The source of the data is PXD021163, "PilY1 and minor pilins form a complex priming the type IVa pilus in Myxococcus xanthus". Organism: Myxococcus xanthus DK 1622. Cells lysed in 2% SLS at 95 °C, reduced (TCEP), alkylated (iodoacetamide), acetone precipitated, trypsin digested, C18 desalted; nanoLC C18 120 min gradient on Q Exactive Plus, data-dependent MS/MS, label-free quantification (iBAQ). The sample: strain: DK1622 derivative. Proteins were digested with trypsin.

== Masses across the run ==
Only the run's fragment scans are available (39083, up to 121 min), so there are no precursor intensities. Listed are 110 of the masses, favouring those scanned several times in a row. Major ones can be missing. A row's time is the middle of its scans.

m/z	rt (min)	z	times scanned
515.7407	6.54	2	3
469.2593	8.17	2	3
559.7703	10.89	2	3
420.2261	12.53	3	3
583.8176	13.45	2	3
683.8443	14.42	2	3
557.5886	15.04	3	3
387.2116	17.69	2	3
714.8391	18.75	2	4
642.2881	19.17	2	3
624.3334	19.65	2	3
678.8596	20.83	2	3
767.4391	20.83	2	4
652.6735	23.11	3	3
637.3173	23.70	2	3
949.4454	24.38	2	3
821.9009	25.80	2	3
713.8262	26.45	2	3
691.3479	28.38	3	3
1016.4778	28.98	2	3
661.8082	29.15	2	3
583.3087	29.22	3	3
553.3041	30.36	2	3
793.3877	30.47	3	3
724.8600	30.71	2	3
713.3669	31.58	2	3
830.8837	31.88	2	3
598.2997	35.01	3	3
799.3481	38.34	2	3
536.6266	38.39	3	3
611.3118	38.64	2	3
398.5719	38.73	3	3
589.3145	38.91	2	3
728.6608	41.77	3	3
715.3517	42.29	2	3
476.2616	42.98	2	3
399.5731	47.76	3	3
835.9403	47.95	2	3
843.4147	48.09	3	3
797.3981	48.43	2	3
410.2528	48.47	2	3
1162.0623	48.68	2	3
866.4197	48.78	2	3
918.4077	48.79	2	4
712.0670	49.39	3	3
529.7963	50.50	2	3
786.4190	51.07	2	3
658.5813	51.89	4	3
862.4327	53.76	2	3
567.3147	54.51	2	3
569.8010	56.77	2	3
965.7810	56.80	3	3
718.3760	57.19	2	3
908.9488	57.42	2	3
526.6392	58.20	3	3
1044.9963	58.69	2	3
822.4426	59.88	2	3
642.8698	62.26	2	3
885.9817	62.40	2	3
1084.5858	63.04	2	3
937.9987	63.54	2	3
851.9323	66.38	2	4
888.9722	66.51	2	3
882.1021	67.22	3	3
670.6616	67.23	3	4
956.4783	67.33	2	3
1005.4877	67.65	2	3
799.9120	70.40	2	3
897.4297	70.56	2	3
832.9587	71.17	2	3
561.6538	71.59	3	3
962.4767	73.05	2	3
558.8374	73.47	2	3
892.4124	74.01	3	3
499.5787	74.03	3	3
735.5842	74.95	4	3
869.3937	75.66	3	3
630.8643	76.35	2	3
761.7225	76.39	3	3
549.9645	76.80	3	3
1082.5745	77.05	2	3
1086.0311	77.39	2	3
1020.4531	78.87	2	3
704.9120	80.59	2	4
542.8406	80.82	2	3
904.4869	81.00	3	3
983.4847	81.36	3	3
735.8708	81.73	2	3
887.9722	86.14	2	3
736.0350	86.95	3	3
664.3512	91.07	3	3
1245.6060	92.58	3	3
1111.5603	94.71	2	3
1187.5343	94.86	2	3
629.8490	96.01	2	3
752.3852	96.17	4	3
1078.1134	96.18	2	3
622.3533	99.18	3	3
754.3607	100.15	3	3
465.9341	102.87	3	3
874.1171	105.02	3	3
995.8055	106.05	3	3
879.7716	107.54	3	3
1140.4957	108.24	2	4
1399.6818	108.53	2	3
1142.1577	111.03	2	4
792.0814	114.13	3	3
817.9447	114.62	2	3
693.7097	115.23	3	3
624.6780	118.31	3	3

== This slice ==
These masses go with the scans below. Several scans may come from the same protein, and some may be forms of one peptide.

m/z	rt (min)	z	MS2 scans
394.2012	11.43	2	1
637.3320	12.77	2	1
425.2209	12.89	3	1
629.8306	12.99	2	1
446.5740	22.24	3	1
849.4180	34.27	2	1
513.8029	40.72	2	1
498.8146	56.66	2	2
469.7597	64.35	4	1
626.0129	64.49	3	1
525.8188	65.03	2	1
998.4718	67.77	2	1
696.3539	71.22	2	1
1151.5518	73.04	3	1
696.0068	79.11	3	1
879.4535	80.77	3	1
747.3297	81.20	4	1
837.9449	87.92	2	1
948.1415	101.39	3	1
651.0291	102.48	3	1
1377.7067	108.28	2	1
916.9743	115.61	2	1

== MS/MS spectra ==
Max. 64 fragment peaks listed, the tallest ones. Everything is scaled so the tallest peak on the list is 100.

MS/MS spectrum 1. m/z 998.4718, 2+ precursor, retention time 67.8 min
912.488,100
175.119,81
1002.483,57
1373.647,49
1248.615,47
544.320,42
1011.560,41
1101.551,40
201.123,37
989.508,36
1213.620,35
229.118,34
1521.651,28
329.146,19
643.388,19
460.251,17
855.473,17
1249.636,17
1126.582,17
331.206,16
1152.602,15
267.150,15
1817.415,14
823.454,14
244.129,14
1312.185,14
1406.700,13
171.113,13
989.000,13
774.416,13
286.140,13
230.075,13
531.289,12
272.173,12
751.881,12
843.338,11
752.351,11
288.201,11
Shortlist: no peptide assigned

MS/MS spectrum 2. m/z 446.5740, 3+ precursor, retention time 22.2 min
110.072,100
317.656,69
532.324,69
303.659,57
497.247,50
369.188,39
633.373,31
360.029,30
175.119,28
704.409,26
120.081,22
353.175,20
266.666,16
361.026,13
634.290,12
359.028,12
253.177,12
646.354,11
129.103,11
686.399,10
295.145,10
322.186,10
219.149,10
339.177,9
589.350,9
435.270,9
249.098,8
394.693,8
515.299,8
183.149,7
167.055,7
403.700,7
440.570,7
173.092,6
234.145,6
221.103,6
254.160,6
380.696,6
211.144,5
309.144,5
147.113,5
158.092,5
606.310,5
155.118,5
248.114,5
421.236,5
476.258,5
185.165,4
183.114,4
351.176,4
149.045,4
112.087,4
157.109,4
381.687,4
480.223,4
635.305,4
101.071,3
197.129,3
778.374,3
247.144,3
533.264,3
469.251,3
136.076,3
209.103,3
Shortlist:
  RPDQHATPLFR | secure, 99%
Fragment matches:
* 101.071 = Imm-Q
* 110.072 = Imm-H
* 112.087 = Imm-R-NH3
* 120.081 = Imm-F
* 157.109 = y_1-H2O
* 158.092 = y_1-NH3
* 173.092 = internal-AT
* 175.119 = y_1
* 183.149 = internal-PL-CO
* 209.103 = internal-HA
* 211.144 = internal-PL
* 254.160 = b_2
* 266.666 = y_4++
* 309.144 = b_5-NH3++
* 317.656 = b_5++
* 322.186 = y_2
* 351.176 = b_3-H2O
* 353.175 = b_6++
* 369.188 = b_3
* 394.693 = b_7-H2O++
* 403.700 = b_7++
* 421.236 = y_7++
* 435.270 = y_3
* 440.570 = precursor-H2O+++
* 469.251 = a_4
* 476.258 = y_8-H2O++
* 480.223 = b_4-NH3
* 497.247 = b_4
* 515.299 = y_4-NH3
* 532.324 = y_4
* 633.373 = y_5
* 686.399 = y_6-H2O
* 704.409 = y_6

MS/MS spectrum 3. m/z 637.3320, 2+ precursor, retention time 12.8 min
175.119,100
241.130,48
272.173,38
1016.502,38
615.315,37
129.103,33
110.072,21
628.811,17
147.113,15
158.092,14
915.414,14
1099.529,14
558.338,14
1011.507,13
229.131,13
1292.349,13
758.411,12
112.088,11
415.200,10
Shortlist:
  TREEAEAQLAR | secure, 99%
Fragment matches:
* 112.088 = Imm-R-NH3
* 158.092 = y_1-NH3
* 175.119 = y_1
* 229.131 = y_2-NH3
* 241.130 = b_2-NH3
* 558.338 = y_5
* 628.811 = precursor-NH3++
* 758.411 = y_7
* 915.414 = b_8
* 1016.502 = y_9
* 1099.529 = b_10

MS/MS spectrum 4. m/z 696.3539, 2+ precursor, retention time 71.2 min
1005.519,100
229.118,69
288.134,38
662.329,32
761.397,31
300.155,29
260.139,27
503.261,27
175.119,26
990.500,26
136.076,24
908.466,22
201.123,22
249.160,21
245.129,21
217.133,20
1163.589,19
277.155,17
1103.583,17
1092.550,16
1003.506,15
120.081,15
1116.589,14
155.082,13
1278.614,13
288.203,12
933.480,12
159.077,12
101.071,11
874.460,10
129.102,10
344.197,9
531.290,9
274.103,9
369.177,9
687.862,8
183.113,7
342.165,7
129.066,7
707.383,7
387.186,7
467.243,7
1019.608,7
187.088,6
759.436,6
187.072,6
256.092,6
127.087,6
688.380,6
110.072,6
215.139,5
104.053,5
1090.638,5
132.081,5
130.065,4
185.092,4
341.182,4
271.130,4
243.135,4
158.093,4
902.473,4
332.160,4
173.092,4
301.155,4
Shortlist:
  IDASPFVMNELR | secure, 99%
Fragment matches:
* 104.053 = Imm-M
* 120.081 = Imm-F
* 158.093 = y_1-NH3
* 159.077 = internal-AS
* 175.119 = y_1
* 185.092 = internal-SP
* 187.072 = internal-DA
* 201.123 = a_2
* 215.139 = internal-EL-CO
* 217.133 = internal-PF-CO
* 229.118 = b_2
* 243.135 = internal-EL
* 245.129 = internal-PF
* 256.092 = internal-DAS-H2O
* 274.103 = internal-DAS
* 288.203 = y_2
* 300.155 = b_3
* 332.160 = internal-SPF
* 344.197 = internal-PFV
* 369.177 = b_4-H2O
* 387.186 = b_4
* 503.261 = y_8++
* 531.290 = y_4
* 662.329 = y_5
* 761.397 = y_6
* 908.466 = y_7
* 1005.519 = y_8
* 1092.550 = y_9
* 1163.589 = y_10
* 1278.614 = y_11
Probable co-eluting peptide: YLIEDAELTIGR, charge 2, m/z 696.87; its peaks: b_2 277.155, y_7 759.436, y_8 874.460, y_9 1003.506, y_10 1116.589

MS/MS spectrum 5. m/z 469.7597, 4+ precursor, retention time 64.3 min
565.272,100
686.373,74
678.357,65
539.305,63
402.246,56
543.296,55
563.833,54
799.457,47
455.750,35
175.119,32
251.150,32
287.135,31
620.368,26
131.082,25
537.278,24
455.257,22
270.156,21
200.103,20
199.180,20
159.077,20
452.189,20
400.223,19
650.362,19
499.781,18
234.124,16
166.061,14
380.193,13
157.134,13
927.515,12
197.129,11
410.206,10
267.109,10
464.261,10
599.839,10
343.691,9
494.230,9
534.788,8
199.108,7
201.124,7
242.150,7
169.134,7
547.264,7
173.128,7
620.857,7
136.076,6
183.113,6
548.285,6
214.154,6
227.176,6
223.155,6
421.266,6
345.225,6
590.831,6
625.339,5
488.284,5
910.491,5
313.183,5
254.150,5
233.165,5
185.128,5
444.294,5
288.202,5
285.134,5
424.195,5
Shortlist:
  IHEGGALLSAQLFHGGLR | secure, 99%
Fragment matches:
* 131.082 = internal-SA-CO
* 157.134 = internal-AL-CO
* 159.077 = internal-SA
* 173.128 = internal-LS-CO
* 175.119 = y_1
* 183.113 = internal-LS-H2O
* 185.128 = internal-AL
* 199.180 = internal-LL-CO
* 200.103 = internal-AQ
* 201.124 = internal-LS
* 214.154 = internal-QL-CO
* 223.155 = a_2
* 227.176 = internal-LL
* 242.150 = internal-QL
* 251.150 = b_2
* 267.109 = internal-HE
* 270.156 = y_5++
* 285.134 = internal-FH
* 287.135 = internal-SAQ
* 288.202 = y_2
* 343.691 = y_6++
* 345.225 = y_3
* 380.193 = b_3
* 400.223 = y_11+++
* 402.246 = y_4
* 455.750 = y_8-NH3++
* 464.261 = y_8++
* 494.230 = b_5
* 499.781 = y_9++
* 534.788 = y_10-NH3++
* 537.278 = a_6
* 539.305 = y_5
* 543.296 = y_10++
* 547.264 = b_6-H2O
* 565.272 = b_6
* 590.831 = y_11-H2O++
* 599.839 = y_11++
* 650.362 = a_7
* 678.357 = b_7
* 686.373 = y_6
* 799.457 = y_7
* 910.491 = y_8-NH3
* 927.515 = y_8

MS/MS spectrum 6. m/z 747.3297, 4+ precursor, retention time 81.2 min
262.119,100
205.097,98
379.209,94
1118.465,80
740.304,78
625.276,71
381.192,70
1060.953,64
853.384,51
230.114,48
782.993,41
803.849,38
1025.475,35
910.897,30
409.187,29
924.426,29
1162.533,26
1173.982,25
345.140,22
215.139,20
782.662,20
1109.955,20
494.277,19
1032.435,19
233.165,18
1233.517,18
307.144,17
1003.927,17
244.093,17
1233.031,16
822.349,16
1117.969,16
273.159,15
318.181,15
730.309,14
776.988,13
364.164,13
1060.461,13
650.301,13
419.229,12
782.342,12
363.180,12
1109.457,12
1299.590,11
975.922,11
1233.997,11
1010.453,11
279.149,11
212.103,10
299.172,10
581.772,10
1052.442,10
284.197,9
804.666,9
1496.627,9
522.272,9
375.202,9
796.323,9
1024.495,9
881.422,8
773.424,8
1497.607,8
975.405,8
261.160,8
Shortlist: no peptide assigned
Some peaks fit a peptide that may have been co-isolated: GFGFITQDGGGEDVFC(cam)HHTAINMDGFR, charge 4, m/z 747.08; its peaks: b_2 205.097, b_3 262.119, y_3 379.209, b_4 409.187, b_5 522.272, y_5 625.276, y_9 1024.495

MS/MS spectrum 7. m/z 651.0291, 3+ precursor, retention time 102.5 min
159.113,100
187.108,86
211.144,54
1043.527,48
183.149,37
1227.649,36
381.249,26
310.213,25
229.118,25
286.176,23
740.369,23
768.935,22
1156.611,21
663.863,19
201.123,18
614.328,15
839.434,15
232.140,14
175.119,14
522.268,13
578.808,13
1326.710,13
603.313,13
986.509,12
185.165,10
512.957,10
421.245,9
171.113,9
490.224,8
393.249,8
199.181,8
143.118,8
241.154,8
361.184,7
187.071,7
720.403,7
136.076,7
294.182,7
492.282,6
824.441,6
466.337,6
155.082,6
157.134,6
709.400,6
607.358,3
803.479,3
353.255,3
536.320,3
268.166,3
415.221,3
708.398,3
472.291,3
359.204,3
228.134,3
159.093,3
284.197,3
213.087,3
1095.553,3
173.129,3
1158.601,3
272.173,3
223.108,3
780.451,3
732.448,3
Shortlist:
  SVVEPLVALGFVHLEEGR | secure, 99%
Fragment matches:
* 143.118 = internal-VA-CO
* 159.113 = a_2
* 171.113 = internal-VA
* 175.119 = y_1
* 183.149 = internal-PL-CO
* 187.071 = internal-EG
* 187.108 = b_2
* 201.123 = internal-VE-CO
* 211.144 = internal-PL
* 229.118 = internal-VE
* 232.140 = y_2
* 268.166 = b_3-H2O
* 284.197 = internal-LVA
* 286.176 = b_3
* 310.213 = internal-PLV
* 361.184 = y_3
* 381.249 = internal-PLVA
* 415.221 = b_4
* 490.224 = y_4
* 522.268 = y_9++
* 578.808 = y_10++
* 603.313 = y_5
* 614.328 = y_11++
* 663.863 = y_12++
* 720.403 = y_13++
* 740.369 = y_6
* 768.935 = y_14++
* 824.441 = y_15-H2O++
* 839.434 = y_7
* 986.509 = y_8
* 1043.527 = y_9
* 1156.611 = y_10
* 1227.649 = y_11
* 1326.710 = y_12

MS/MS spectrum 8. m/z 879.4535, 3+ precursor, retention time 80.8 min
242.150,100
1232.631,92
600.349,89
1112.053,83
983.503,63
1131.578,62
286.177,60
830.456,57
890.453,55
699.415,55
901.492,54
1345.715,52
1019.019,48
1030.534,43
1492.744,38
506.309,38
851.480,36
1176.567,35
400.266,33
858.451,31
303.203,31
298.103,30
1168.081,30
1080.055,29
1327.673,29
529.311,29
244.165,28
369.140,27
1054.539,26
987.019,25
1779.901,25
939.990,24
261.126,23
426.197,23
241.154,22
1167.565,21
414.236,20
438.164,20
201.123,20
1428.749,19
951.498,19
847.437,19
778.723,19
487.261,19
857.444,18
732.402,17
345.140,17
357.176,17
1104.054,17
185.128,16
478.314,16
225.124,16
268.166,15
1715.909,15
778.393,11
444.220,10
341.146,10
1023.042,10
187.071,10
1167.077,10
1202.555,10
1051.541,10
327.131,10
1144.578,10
Shortlist: no peptide assigned

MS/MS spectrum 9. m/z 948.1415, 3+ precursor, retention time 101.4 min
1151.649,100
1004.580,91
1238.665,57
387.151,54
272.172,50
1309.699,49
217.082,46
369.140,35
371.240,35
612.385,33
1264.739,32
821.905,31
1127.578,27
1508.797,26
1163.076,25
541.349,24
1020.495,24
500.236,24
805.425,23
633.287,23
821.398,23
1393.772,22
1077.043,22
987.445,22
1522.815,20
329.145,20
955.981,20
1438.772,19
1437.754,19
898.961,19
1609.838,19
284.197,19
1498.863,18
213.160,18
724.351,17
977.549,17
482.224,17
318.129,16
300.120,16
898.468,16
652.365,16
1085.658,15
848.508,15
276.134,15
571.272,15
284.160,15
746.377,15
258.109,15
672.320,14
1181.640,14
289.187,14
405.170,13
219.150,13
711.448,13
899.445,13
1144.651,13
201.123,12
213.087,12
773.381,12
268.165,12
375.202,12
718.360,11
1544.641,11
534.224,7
Shortlist:
  SETSLATLEDWTAQAGGFEHVAGIVPR | secure, 99%
Fragment matches:
* 201.123 = internal-SL
* 213.160 = internal-IV
* 217.082 = b_2
* 272.172 = y_2
* 300.120 = b_3-H2O
* 318.129 = b_3
* 371.240 = y_3
* 387.151 = b_4-H2O
* 500.236 = b_5-H2O
* 541.349 = y_5
* 571.272 = b_6-H2O
* 612.385 = y_6
* 672.320 = b_7-H2O
* 711.448 = y_7
* 746.377 = y_15-NH3++
* 805.425 = y_16++
* 848.508 = y_8
* 898.468 = y_17++
* 955.981 = y_18++
* 977.549 = y_9
* 1020.495 = y_19++
* 1077.043 = y_20++
* 1127.578 = y_21++
* 1163.076 = y_22++
* 1181.640 = y_11
* 1238.665 = y_12
* 1309.699 = y_13
* 1437.754 = y_14
* 1508.797 = y_15
* 1609.838 = y_16
Probable co-eluting peptide: VFQEEIFGPVVSVATFK, charge 2, m/z 949.01; its peaks: b_3 375.202, b_5 633.287, y_6 652.365, y_10 1004.580, y_11 1151.649, y_13 1393.772, y_14 1522.815

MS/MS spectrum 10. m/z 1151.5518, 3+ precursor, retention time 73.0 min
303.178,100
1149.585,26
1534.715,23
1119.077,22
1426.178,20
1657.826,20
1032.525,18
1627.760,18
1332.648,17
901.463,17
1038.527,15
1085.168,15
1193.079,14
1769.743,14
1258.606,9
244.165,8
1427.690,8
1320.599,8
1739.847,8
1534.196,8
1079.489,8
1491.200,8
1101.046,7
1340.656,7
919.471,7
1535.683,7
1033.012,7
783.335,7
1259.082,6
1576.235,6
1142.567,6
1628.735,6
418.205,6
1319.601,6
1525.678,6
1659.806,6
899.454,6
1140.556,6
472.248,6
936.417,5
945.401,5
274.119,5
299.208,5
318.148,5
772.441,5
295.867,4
Shortlist:
  VVWSEGMFMSPHHLQQQDLYHEQLLDQR isolated at M+1 | secure, 99%
Fragment matches:
* 274.119 = internal-WS
* 303.178 = y_2
* 418.205 = y_3
* 472.248 = b_4
* 772.441 = y_6
* 901.463 = y_7
* 936.417 = b_8
* 1032.525 = y_16++
* 1038.527 = y_8
* 1085.168 = y_26+++
* 1101.046 = y_17++
* 1140.556 = y_18-H2O++
* 1149.585 = y_18++
* 1193.079 = y_19++
* 1258.606 = y_20++
* 1426.178 = y_23++
* 1525.678 = b_13
* 1534.196 = y_25++

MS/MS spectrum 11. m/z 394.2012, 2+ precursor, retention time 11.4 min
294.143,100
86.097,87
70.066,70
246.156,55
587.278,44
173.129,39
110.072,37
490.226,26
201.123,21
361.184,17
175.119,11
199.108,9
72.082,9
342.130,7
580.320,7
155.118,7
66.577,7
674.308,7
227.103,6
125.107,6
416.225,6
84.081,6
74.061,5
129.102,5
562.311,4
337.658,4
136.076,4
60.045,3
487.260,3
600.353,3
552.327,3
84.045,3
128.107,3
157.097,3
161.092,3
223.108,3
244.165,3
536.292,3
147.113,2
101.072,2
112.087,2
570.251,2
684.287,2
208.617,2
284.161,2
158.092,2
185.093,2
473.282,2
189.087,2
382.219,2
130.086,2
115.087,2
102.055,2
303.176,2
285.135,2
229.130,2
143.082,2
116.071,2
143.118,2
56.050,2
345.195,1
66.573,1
Shortlist:
  LSPEDAR | secure, 99%
Fragment matches:
* 60.045 = Imm-S
* 70.066 = Imm-P
* 84.045 = Imm-E-H2O
* 86.097 = Imm-L/I
* 102.055 = Imm-E
* 112.087 = Imm-R-NH3
* 157.097 = internal-SP-CO
* 158.092 = y_1-NH3
* 173.129 = a_2
* 175.119 = y_1
* 185.093 = internal-SP
* 199.108 = internal-PE-CO
* 201.123 = b_2
* 227.103 = internal-PE
* 229.130 = y_2-NH3
* 246.156 = y_2
* 285.135 = y_5-H2O++
* 294.143 = y_5++
* 337.658 = y_6++
* 342.130 = internal-PED
* 361.184 = y_3
* 490.226 = y_4
* 570.251 = y_5-NH3
* 587.278 = y_5
* 674.308 = y_6

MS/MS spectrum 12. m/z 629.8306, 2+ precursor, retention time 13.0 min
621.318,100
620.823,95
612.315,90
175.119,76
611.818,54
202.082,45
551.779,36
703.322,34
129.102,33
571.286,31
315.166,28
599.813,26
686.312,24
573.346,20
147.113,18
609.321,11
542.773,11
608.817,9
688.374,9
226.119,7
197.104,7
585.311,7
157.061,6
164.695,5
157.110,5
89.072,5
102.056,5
Shortlist:
  GRLEDDRLER | uncertain, 55%
Fragment matches:
* 102.056 = Imm-E
* 157.110 = y_1-H2O
* 175.119 = y_1
* 197.104 = b_2-NH3
* 542.773 = b_9++
* 571.286 = b_5
* 573.346 = y_4
* 620.823 = precursor-H2O++
* 621.318 = precursor-NH3++
* 686.312 = b_6
* 688.374 = y_5

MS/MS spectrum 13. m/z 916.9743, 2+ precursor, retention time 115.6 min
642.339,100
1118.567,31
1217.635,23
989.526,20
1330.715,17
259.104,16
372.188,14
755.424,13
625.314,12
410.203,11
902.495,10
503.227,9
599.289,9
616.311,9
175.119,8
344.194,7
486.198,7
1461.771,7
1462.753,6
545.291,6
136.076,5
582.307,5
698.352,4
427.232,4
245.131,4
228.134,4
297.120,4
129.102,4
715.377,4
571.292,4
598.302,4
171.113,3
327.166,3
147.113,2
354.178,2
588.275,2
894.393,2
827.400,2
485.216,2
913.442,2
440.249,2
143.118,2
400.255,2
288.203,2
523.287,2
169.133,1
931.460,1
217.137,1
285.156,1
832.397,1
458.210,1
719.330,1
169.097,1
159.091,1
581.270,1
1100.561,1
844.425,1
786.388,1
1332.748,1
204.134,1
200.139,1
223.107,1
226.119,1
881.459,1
Shortlist:
  SGNLMLVESFIPPC(cam)LR | secure, 99%
Fragment matches:
* 175.119 = y_1
* 200.139 = internal-NL-CO
* 217.137 = internal-LM-CO
* 228.134 = internal-NL
* 245.131 = internal-LM
* 259.104 = b_3
* 285.156 = internal-GNL
* 288.203 = y_2
* 344.194 = a_4
* 354.178 = b_4-H2O
* 372.188 = b_4
* 485.216 = b_5-H2O
* 486.198 = b_5-NH3
* 503.227 = b_5
* 545.291 = y_4
* 598.302 = b_6-H2O
* 599.289 = b_6-NH3
* 616.311 = b_6
* 625.314 = y_5-NH3
* 642.339 = y_5
* 698.352 = b_7-NH3
* 715.377 = b_7
* 755.424 = y_6
* 827.400 = b_8-NH3
* 844.425 = b_8
* 902.495 = y_7
* 913.442 = b_9-H2O
* 931.460 = b_9
* 989.526 = y_8
* 1100.561 = y_9-H2O
* 1118.567 = y_9
* 1217.635 = y_10
* 1330.715 = y_11
* 1461.771 = y_12

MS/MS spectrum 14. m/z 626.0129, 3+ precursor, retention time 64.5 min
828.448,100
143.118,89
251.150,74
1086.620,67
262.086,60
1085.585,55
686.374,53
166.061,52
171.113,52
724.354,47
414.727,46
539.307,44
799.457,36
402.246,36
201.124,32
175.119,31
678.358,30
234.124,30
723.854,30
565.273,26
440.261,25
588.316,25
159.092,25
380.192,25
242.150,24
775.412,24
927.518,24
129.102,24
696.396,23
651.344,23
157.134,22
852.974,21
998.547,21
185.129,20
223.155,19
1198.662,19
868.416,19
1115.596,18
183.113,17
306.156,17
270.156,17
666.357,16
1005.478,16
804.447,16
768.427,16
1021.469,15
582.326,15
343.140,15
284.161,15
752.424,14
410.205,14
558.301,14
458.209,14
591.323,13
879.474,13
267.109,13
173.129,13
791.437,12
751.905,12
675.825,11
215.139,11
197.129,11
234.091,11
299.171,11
The same neutral mass as scan 5, at another charge and at about the same time. The peaks in common include scan 5's b_7, y_1, y_4, y_5, y_5++, y_6, y_7 and y_8.
Shortlist:
  IHEGGALLSAQLFHGGLR | secure, 99%
Fragment matches:
* 175.119 = y_1
* 223.155 = a_2
* 242.150 = internal-GAL
* 251.150 = b_2
* 270.156 = y_5++
* 299.171 = internal-GGAL
* 380.192 = b_3
* 402.246 = y_4
* 539.307 = y_5
* 565.273 = b_6
* 588.316 = y_17+++
* 591.323 = y_11-NH3++
* 678.358 = b_7
* 686.374 = y_6
* 791.437 = b_8
* 799.457 = y_7
* 927.518 = y_8
* 998.547 = y_9
* 1085.585 = y_10
* 1198.662 = y_11

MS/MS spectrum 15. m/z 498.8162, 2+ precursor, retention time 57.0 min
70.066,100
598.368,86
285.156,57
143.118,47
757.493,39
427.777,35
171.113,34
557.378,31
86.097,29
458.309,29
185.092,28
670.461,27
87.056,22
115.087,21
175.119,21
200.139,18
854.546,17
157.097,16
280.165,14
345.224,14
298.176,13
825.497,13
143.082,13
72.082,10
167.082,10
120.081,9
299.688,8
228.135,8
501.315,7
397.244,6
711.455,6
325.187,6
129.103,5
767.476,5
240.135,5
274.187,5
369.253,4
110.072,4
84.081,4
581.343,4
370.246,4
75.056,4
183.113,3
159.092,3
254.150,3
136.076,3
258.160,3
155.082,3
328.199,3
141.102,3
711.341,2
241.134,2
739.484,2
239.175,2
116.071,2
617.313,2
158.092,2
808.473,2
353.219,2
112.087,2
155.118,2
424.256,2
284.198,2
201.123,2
Shortlist:
  AAPSLVLAVR | secure, 99%
Fragment matches:
* 70.066 = Imm-P
* 72.082 = Imm-V
* 86.097 = Imm-L/I
* 112.087 = Imm-R-NH3
* 115.087 = a_2
* 143.082 = b_2
* 157.097 = internal-PS-CO
* 158.092 = y_1-NH3
* 167.082 = internal-PS-H2O
* 175.119 = y_1
* 183.113 = internal-SL-H2O
* 185.092 = internal-PS
* 201.123 = internal-SL
* 240.135 = b_3
* 274.187 = y_2
* 280.165 = internal-PSL-H2O
* 284.198 = internal-VLA
* 298.176 = internal-PSL
* 328.199 = y_3-NH3
* 345.224 = y_3
* 370.246 = y_7-H2O++
* 397.244 = internal-PSLV
* 427.777 = y_8++
* 458.309 = y_4
* 557.378 = y_5
* 670.461 = y_6
* 739.484 = y_7-H2O
* 757.493 = y_7
* 854.546 = y_8
Probable co-eluting peptide: GINLPGVAVR, charge 2, m/z 498.30; its peaks: b_2 171.113, b_3 285.156, y_5 501.315, y_6 598.368, y_7 711.455, y_8 825.497

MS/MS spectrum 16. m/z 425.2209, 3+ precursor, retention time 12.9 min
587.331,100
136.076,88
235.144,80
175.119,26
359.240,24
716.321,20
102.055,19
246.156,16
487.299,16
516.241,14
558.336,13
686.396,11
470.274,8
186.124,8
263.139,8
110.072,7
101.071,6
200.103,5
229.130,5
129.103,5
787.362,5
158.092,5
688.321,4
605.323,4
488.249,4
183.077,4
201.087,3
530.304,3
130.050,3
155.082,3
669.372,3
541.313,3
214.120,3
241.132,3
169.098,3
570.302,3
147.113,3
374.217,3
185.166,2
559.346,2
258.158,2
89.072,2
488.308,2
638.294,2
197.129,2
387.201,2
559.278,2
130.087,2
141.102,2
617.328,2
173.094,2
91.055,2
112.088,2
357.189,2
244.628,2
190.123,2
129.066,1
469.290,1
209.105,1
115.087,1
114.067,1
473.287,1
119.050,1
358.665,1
Shortlist:
  TREEAEAQLAR | secure, 99%
Fragment matches:
* 101.071 = Imm-Q
* 102.055 = Imm-E
* 112.088 = Imm-R-NH3
* 158.092 = y_1-NH3
* 175.119 = y_1
* 229.130 = y_2-NH3
* 241.132 = b_2-NH3
* 246.156 = y_2
* 258.158 = b_2
* 358.665 = b_6++
* 359.240 = y_3
* 387.201 = b_3
* 469.290 = y_4-H2O
* 470.274 = y_4-NH3
* 487.299 = y_4
* 488.249 = a_4
* 516.241 = b_4
* 541.313 = y_5-NH3
* 558.336 = y_5
* 669.372 = y_6-H2O
* 716.321 = b_6
* 787.362 = b_7
Probable co-eluting peptide: YVGGVQAR, charge 2, m/z 425.23; its peaks: b_2 263.139, y_3 374.217, y_4 473.287, y_5 530.304, y_7 686.396

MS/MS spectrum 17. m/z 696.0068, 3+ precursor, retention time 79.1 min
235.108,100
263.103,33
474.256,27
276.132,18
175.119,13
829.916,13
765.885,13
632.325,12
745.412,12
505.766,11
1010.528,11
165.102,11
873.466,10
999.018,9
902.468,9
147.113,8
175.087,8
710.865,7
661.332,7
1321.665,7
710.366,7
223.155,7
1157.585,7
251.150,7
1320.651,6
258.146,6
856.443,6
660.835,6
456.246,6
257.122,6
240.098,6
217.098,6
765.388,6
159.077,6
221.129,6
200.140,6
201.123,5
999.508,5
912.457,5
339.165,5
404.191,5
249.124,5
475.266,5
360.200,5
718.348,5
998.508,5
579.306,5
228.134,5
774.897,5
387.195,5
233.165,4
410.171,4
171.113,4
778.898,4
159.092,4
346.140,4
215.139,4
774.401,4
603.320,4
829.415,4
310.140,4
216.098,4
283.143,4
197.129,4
Shortlist:
  DFFQQVYFHQLGTPTEK isolated at M+1 | probable, 90%
Fragment matches:
* 147.113 = y_1
* 159.077 = internal-GT
* 171.113 = internal-LG
* 200.140 = internal-QV-CO
* 228.134 = internal-QV
* 235.108 = a_2
* 258.146 = y_2-H2O
* 263.103 = b_2
* 276.132 = internal-FQ
* 404.191 = internal-FQQ
* 410.171 = b_3
* 456.246 = y_4-H2O
* 474.256 = y_4
* 505.766 = y_9++
* 579.306 = y_10++
* 632.325 = y_6
* 660.835 = y_11++
* 661.332 = y_11++ isotope
* 710.366 = y_12++
* 710.865 = y_12++ isotope
* 718.348 = b_11-H2O++
* 745.412 = y_7
* 765.388 = y_13-H2O++
* 765.885 = y_13-NH3++
* 774.401 = y_13++
* 774.897 = y_13++ isotope
* 829.415 = y_14-H2O++
* 829.916 = y_14-NH3++
* 856.443 = y_8-NH3
* 873.466 = y_8
* 1010.528 = y_9
* 1157.585 = y_10
* 1320.651 = y_11
* 1321.665 = y_11 isotope

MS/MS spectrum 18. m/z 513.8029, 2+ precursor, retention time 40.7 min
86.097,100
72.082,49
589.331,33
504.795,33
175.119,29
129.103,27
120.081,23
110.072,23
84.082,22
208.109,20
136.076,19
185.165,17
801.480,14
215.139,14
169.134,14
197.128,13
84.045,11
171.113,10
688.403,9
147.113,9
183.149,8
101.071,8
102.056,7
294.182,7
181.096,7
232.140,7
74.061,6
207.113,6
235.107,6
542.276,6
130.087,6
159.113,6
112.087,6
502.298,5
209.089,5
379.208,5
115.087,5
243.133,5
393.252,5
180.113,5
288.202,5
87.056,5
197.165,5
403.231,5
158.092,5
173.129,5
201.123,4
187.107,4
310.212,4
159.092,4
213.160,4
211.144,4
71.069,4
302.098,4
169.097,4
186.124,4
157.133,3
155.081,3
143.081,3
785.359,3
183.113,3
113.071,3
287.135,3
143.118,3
Shortlist:
  QPLVSVVER | secure, 99%
Fragment matches:
* 72.082 = Imm-V
* 84.045 = Imm-E-H2O
* 86.097 = Imm-L/I
* 101.071 = a_1
* 102.056 = Imm-E
* 112.087 = Imm-R-NH3
* 158.092 = y_1-NH3
* 159.113 = internal-VS-CO
* 169.097 = internal-VS-H2O
* 175.119 = y_1
* 183.149 = internal-PL-CO
* 185.165 = internal-LV-CO
* 187.107 = internal-VS
* 208.109 = b_2-H2O
* 209.089 = b_2-NH3
* 211.144 = internal-PL
* 213.160 = internal-LV
* 287.135 = y_2-NH3
* 310.212 = internal-PLV
* 403.231 = y_3
* 502.298 = y_4
* 504.795 = precursor-H2O++
* 589.331 = y_5
* 688.403 = y_6
* 801.480 = y_7

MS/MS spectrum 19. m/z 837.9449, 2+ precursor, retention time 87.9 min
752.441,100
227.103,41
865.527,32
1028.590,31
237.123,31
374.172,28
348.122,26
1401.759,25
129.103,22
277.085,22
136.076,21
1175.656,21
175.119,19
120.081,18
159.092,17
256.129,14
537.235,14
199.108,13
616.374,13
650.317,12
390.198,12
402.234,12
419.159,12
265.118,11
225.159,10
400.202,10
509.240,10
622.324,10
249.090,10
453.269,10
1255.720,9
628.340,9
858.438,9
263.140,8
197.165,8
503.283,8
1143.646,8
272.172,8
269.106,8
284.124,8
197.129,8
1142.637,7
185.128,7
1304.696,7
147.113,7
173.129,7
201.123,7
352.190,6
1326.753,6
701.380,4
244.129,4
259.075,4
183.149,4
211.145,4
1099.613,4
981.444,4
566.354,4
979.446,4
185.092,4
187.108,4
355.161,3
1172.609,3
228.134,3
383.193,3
Shortlist:
  SSVPEFYLPLAQAPR | secure, 99%
Fragment matches:
* 120.081 = Imm-F
* 136.076 = Imm-Y
* 175.119 = y_1
* 256.129 = b_3-H2O
* 272.172 = y_2
* 374.172 = internal-PEF
* 537.235 = internal-PEFY
* 650.317 = internal-PEFYL
* 701.380 = y_12++
* 752.441 = y_7
* 865.527 = y_8
* 1028.590 = y_9
* 1175.656 = y_10
* 1304.696 = y_11
* 1401.759 = y_12

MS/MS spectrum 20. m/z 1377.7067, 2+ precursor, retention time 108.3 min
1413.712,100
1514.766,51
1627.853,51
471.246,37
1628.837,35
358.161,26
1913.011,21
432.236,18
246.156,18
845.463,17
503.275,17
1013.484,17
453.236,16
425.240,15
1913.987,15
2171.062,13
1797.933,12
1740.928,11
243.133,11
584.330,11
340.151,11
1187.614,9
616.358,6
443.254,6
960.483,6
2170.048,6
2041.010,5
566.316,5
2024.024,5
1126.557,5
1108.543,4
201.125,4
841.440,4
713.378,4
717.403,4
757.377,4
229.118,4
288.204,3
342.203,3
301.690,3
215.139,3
Shortlist: no confident match

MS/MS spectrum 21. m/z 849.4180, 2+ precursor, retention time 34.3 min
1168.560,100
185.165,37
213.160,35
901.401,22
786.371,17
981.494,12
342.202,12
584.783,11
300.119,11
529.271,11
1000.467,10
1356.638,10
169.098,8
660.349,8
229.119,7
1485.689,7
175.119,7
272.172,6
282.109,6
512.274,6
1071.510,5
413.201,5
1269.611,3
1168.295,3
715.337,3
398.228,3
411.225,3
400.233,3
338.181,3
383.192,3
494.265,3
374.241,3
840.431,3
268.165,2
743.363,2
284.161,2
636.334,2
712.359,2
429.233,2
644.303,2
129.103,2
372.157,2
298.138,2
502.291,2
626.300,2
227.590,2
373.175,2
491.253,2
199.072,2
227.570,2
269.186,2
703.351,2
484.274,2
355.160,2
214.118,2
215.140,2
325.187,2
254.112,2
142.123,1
Shortlist:
  LVESTPAVDAADEQPR | secure, 99%
Fragment matches:
* 169.098 = internal-PA
* 175.119 = y_1
* 185.165 = a_2
* 213.160 = b_2
* 229.119 = internal-VE
* 268.165 = internal-PAV
* 272.172 = y_2
* 342.202 = b_3
* 355.160 = internal-EQP
* 383.192 = internal-PAVD
* 400.233 = y_3
* 411.225 = b_4-H2O
* 429.233 = b_4
* 512.274 = b_5-H2O
* 529.271 = y_4
* 584.783 = y_11++
* 626.300 = y_5-H2O
* 644.303 = y_5
* 715.337 = y_6
* 786.371 = y_7
* 901.401 = y_8
* 1000.467 = y_9
* 1071.510 = y_10
* 1168.560 = y_11
* 1269.611 = y_12
* 1356.638 = y_13
* 1485.689 = y_14

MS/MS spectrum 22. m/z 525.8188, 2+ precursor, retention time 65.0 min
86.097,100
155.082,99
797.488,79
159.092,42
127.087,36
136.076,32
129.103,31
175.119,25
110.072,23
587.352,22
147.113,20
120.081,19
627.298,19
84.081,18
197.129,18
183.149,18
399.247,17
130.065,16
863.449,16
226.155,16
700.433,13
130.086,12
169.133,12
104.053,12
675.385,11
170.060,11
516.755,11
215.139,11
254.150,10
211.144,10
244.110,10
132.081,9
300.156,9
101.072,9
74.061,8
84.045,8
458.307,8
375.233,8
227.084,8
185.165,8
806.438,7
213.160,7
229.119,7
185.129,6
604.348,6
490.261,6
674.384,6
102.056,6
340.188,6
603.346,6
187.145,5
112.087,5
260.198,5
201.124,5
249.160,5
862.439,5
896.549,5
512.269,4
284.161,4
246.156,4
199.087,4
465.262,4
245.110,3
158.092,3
Shortlist:
  GPVPLEVLAR | secure, 99%
Fragment matches:
* 84.045 = Imm-E-H2O
* 86.097 = Imm-L/I
* 102.056 = Imm-E
* 112.087 = Imm-R-NH3
* 127.087 = a_2
* 155.082 = b_2
* 158.092 = y_1-NH3
* 169.133 = internal-PV-CO
* 175.119 = y_1
* 183.149 = internal-PL-CO
* 185.129 = internal-LA
* 185.165 = internal-VL-CO
* 197.129 = internal-PV
* 201.124 = internal-EV-CO
* 211.144 = internal-PL
* 213.160 = internal-VL
* 226.155 = a_3
* 229.119 = internal-EV
* 246.156 = y_2
* 254.150 = b_3
* 340.188 = internal-PLE
* 399.247 = y_7++
* 458.307 = y_4
* 587.352 = y_5
* 674.384 = b_7-H2O
* 700.433 = y_6
* 797.488 = y_7
* 896.549 = y_8
Probable co-eluting peptide: WGMAIDLSR, charge 2, m/z 524.77; its peaks: b_2 244.110, y_3 375.233, y_4 490.261, y_5 603.346, y_8 862.439

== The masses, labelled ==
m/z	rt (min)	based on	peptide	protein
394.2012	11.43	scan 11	LSPEDAR	Oxidoreductase, FAD/FMN-binding (Q1D6Y7)
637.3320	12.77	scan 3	TREEAEAQLAR	Oxidoreductase, FAD/FMN-binding (Q1D6Y7)
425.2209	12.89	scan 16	TREEAEAQLAR	Oxidoreductase, FAD/FMN-binding (Q1D6Y7)
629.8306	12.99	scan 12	GRLEDDRLER (uncertain)	Type VI secretion system-associated protein (Q1D310), if the peptide is right
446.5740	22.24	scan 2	RPDQHATPLFR	Oxidoreductase, FAD/FMN-binding (Q1D6Y7)
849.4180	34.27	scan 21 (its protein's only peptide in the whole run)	LVESTPAVDAADEQPR	Glycosyl transferase, group 2 (Q1D0E6) (rests on one peptide)
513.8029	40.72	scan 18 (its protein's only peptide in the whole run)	QPLVSVVER	Flagellar biosynthesis protein FliO (Q1D9K7) (rests on one peptide)
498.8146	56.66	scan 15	AAPSLVLAVR	Oxidoreductase, FAD/FMN-binding (Q1D6Y7)
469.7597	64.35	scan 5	IHEGGALLSAQLFHGGLR	Oxidoreductase, FAD/FMN-binding (Q1D6Y7)
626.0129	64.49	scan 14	IHEGGALLSAQLFHGGLR	Oxidoreductase, FAD/FMN-binding (Q1D6Y7)
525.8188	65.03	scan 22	GPVPLEVLAR	Methyltransferase (Q1DBX2)
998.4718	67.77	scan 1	unassigned	-
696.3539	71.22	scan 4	IDASPFVMNELR	Type VI secretion system-associated protein (Q1D310)
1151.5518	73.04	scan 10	VVWSEGMFMSPHHLQQQDLYHEQLLDQR isolated at M+1	Type VI secretion system-associated protein (Q1D310)
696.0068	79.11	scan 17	DFFQQVYFHQLGTPTEK isolated at M+1	prolyl oligopeptidase (Q1D7P1)
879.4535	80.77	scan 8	unassigned	-
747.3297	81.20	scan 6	unassigned	-
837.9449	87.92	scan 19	SSVPEFYLPLAQAPR	ABC transporter ATP-binding protein (Q1D202)
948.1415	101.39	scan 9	SETSLATLEDWTAQAGGFEHVAGIVPR	ABC transporter ATP-binding protein (Q1D202)
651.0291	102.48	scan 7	SVVEPLVALGFVHLEEGR	Methyltransferase (Q1DBX2)
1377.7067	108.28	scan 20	unassigned	-
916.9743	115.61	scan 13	SGNLMLVESFIPPC(cam)LR	Type VI secretion system-associated protein (Q1D310)

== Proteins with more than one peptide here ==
- Scans 2, 3, 5, 11, 14, 15 and 16: 5 peptides of Oxidoreductase, FAD/FMN-binding (MXAN_3389, Q1D6Y7). These scans cover residues 91-108, 207-223, 262-272 and 289-299 of its 361 residues.
- Scans 4, 10 and 13: 3 peptides of Type VI secretion system-associated protein (MXAN_4802, Q1D310). These scans cover residues 7-34 and 180-207 of its 455 residues. Scan 12 may belong here too.
- Scans 7 and 22: 2 peptides of Methyltransferase (MXAN_1599, Q1DBX2). These scans cover residues 69-86 and 191-200 of its 499 residues.
- Scans 9 and 19: 2 peptides of ABC transporter ATP-binding protein (MXAN_5168, Q1D202). These scans cover residues 74-100 and 611-625 of its 807 residues.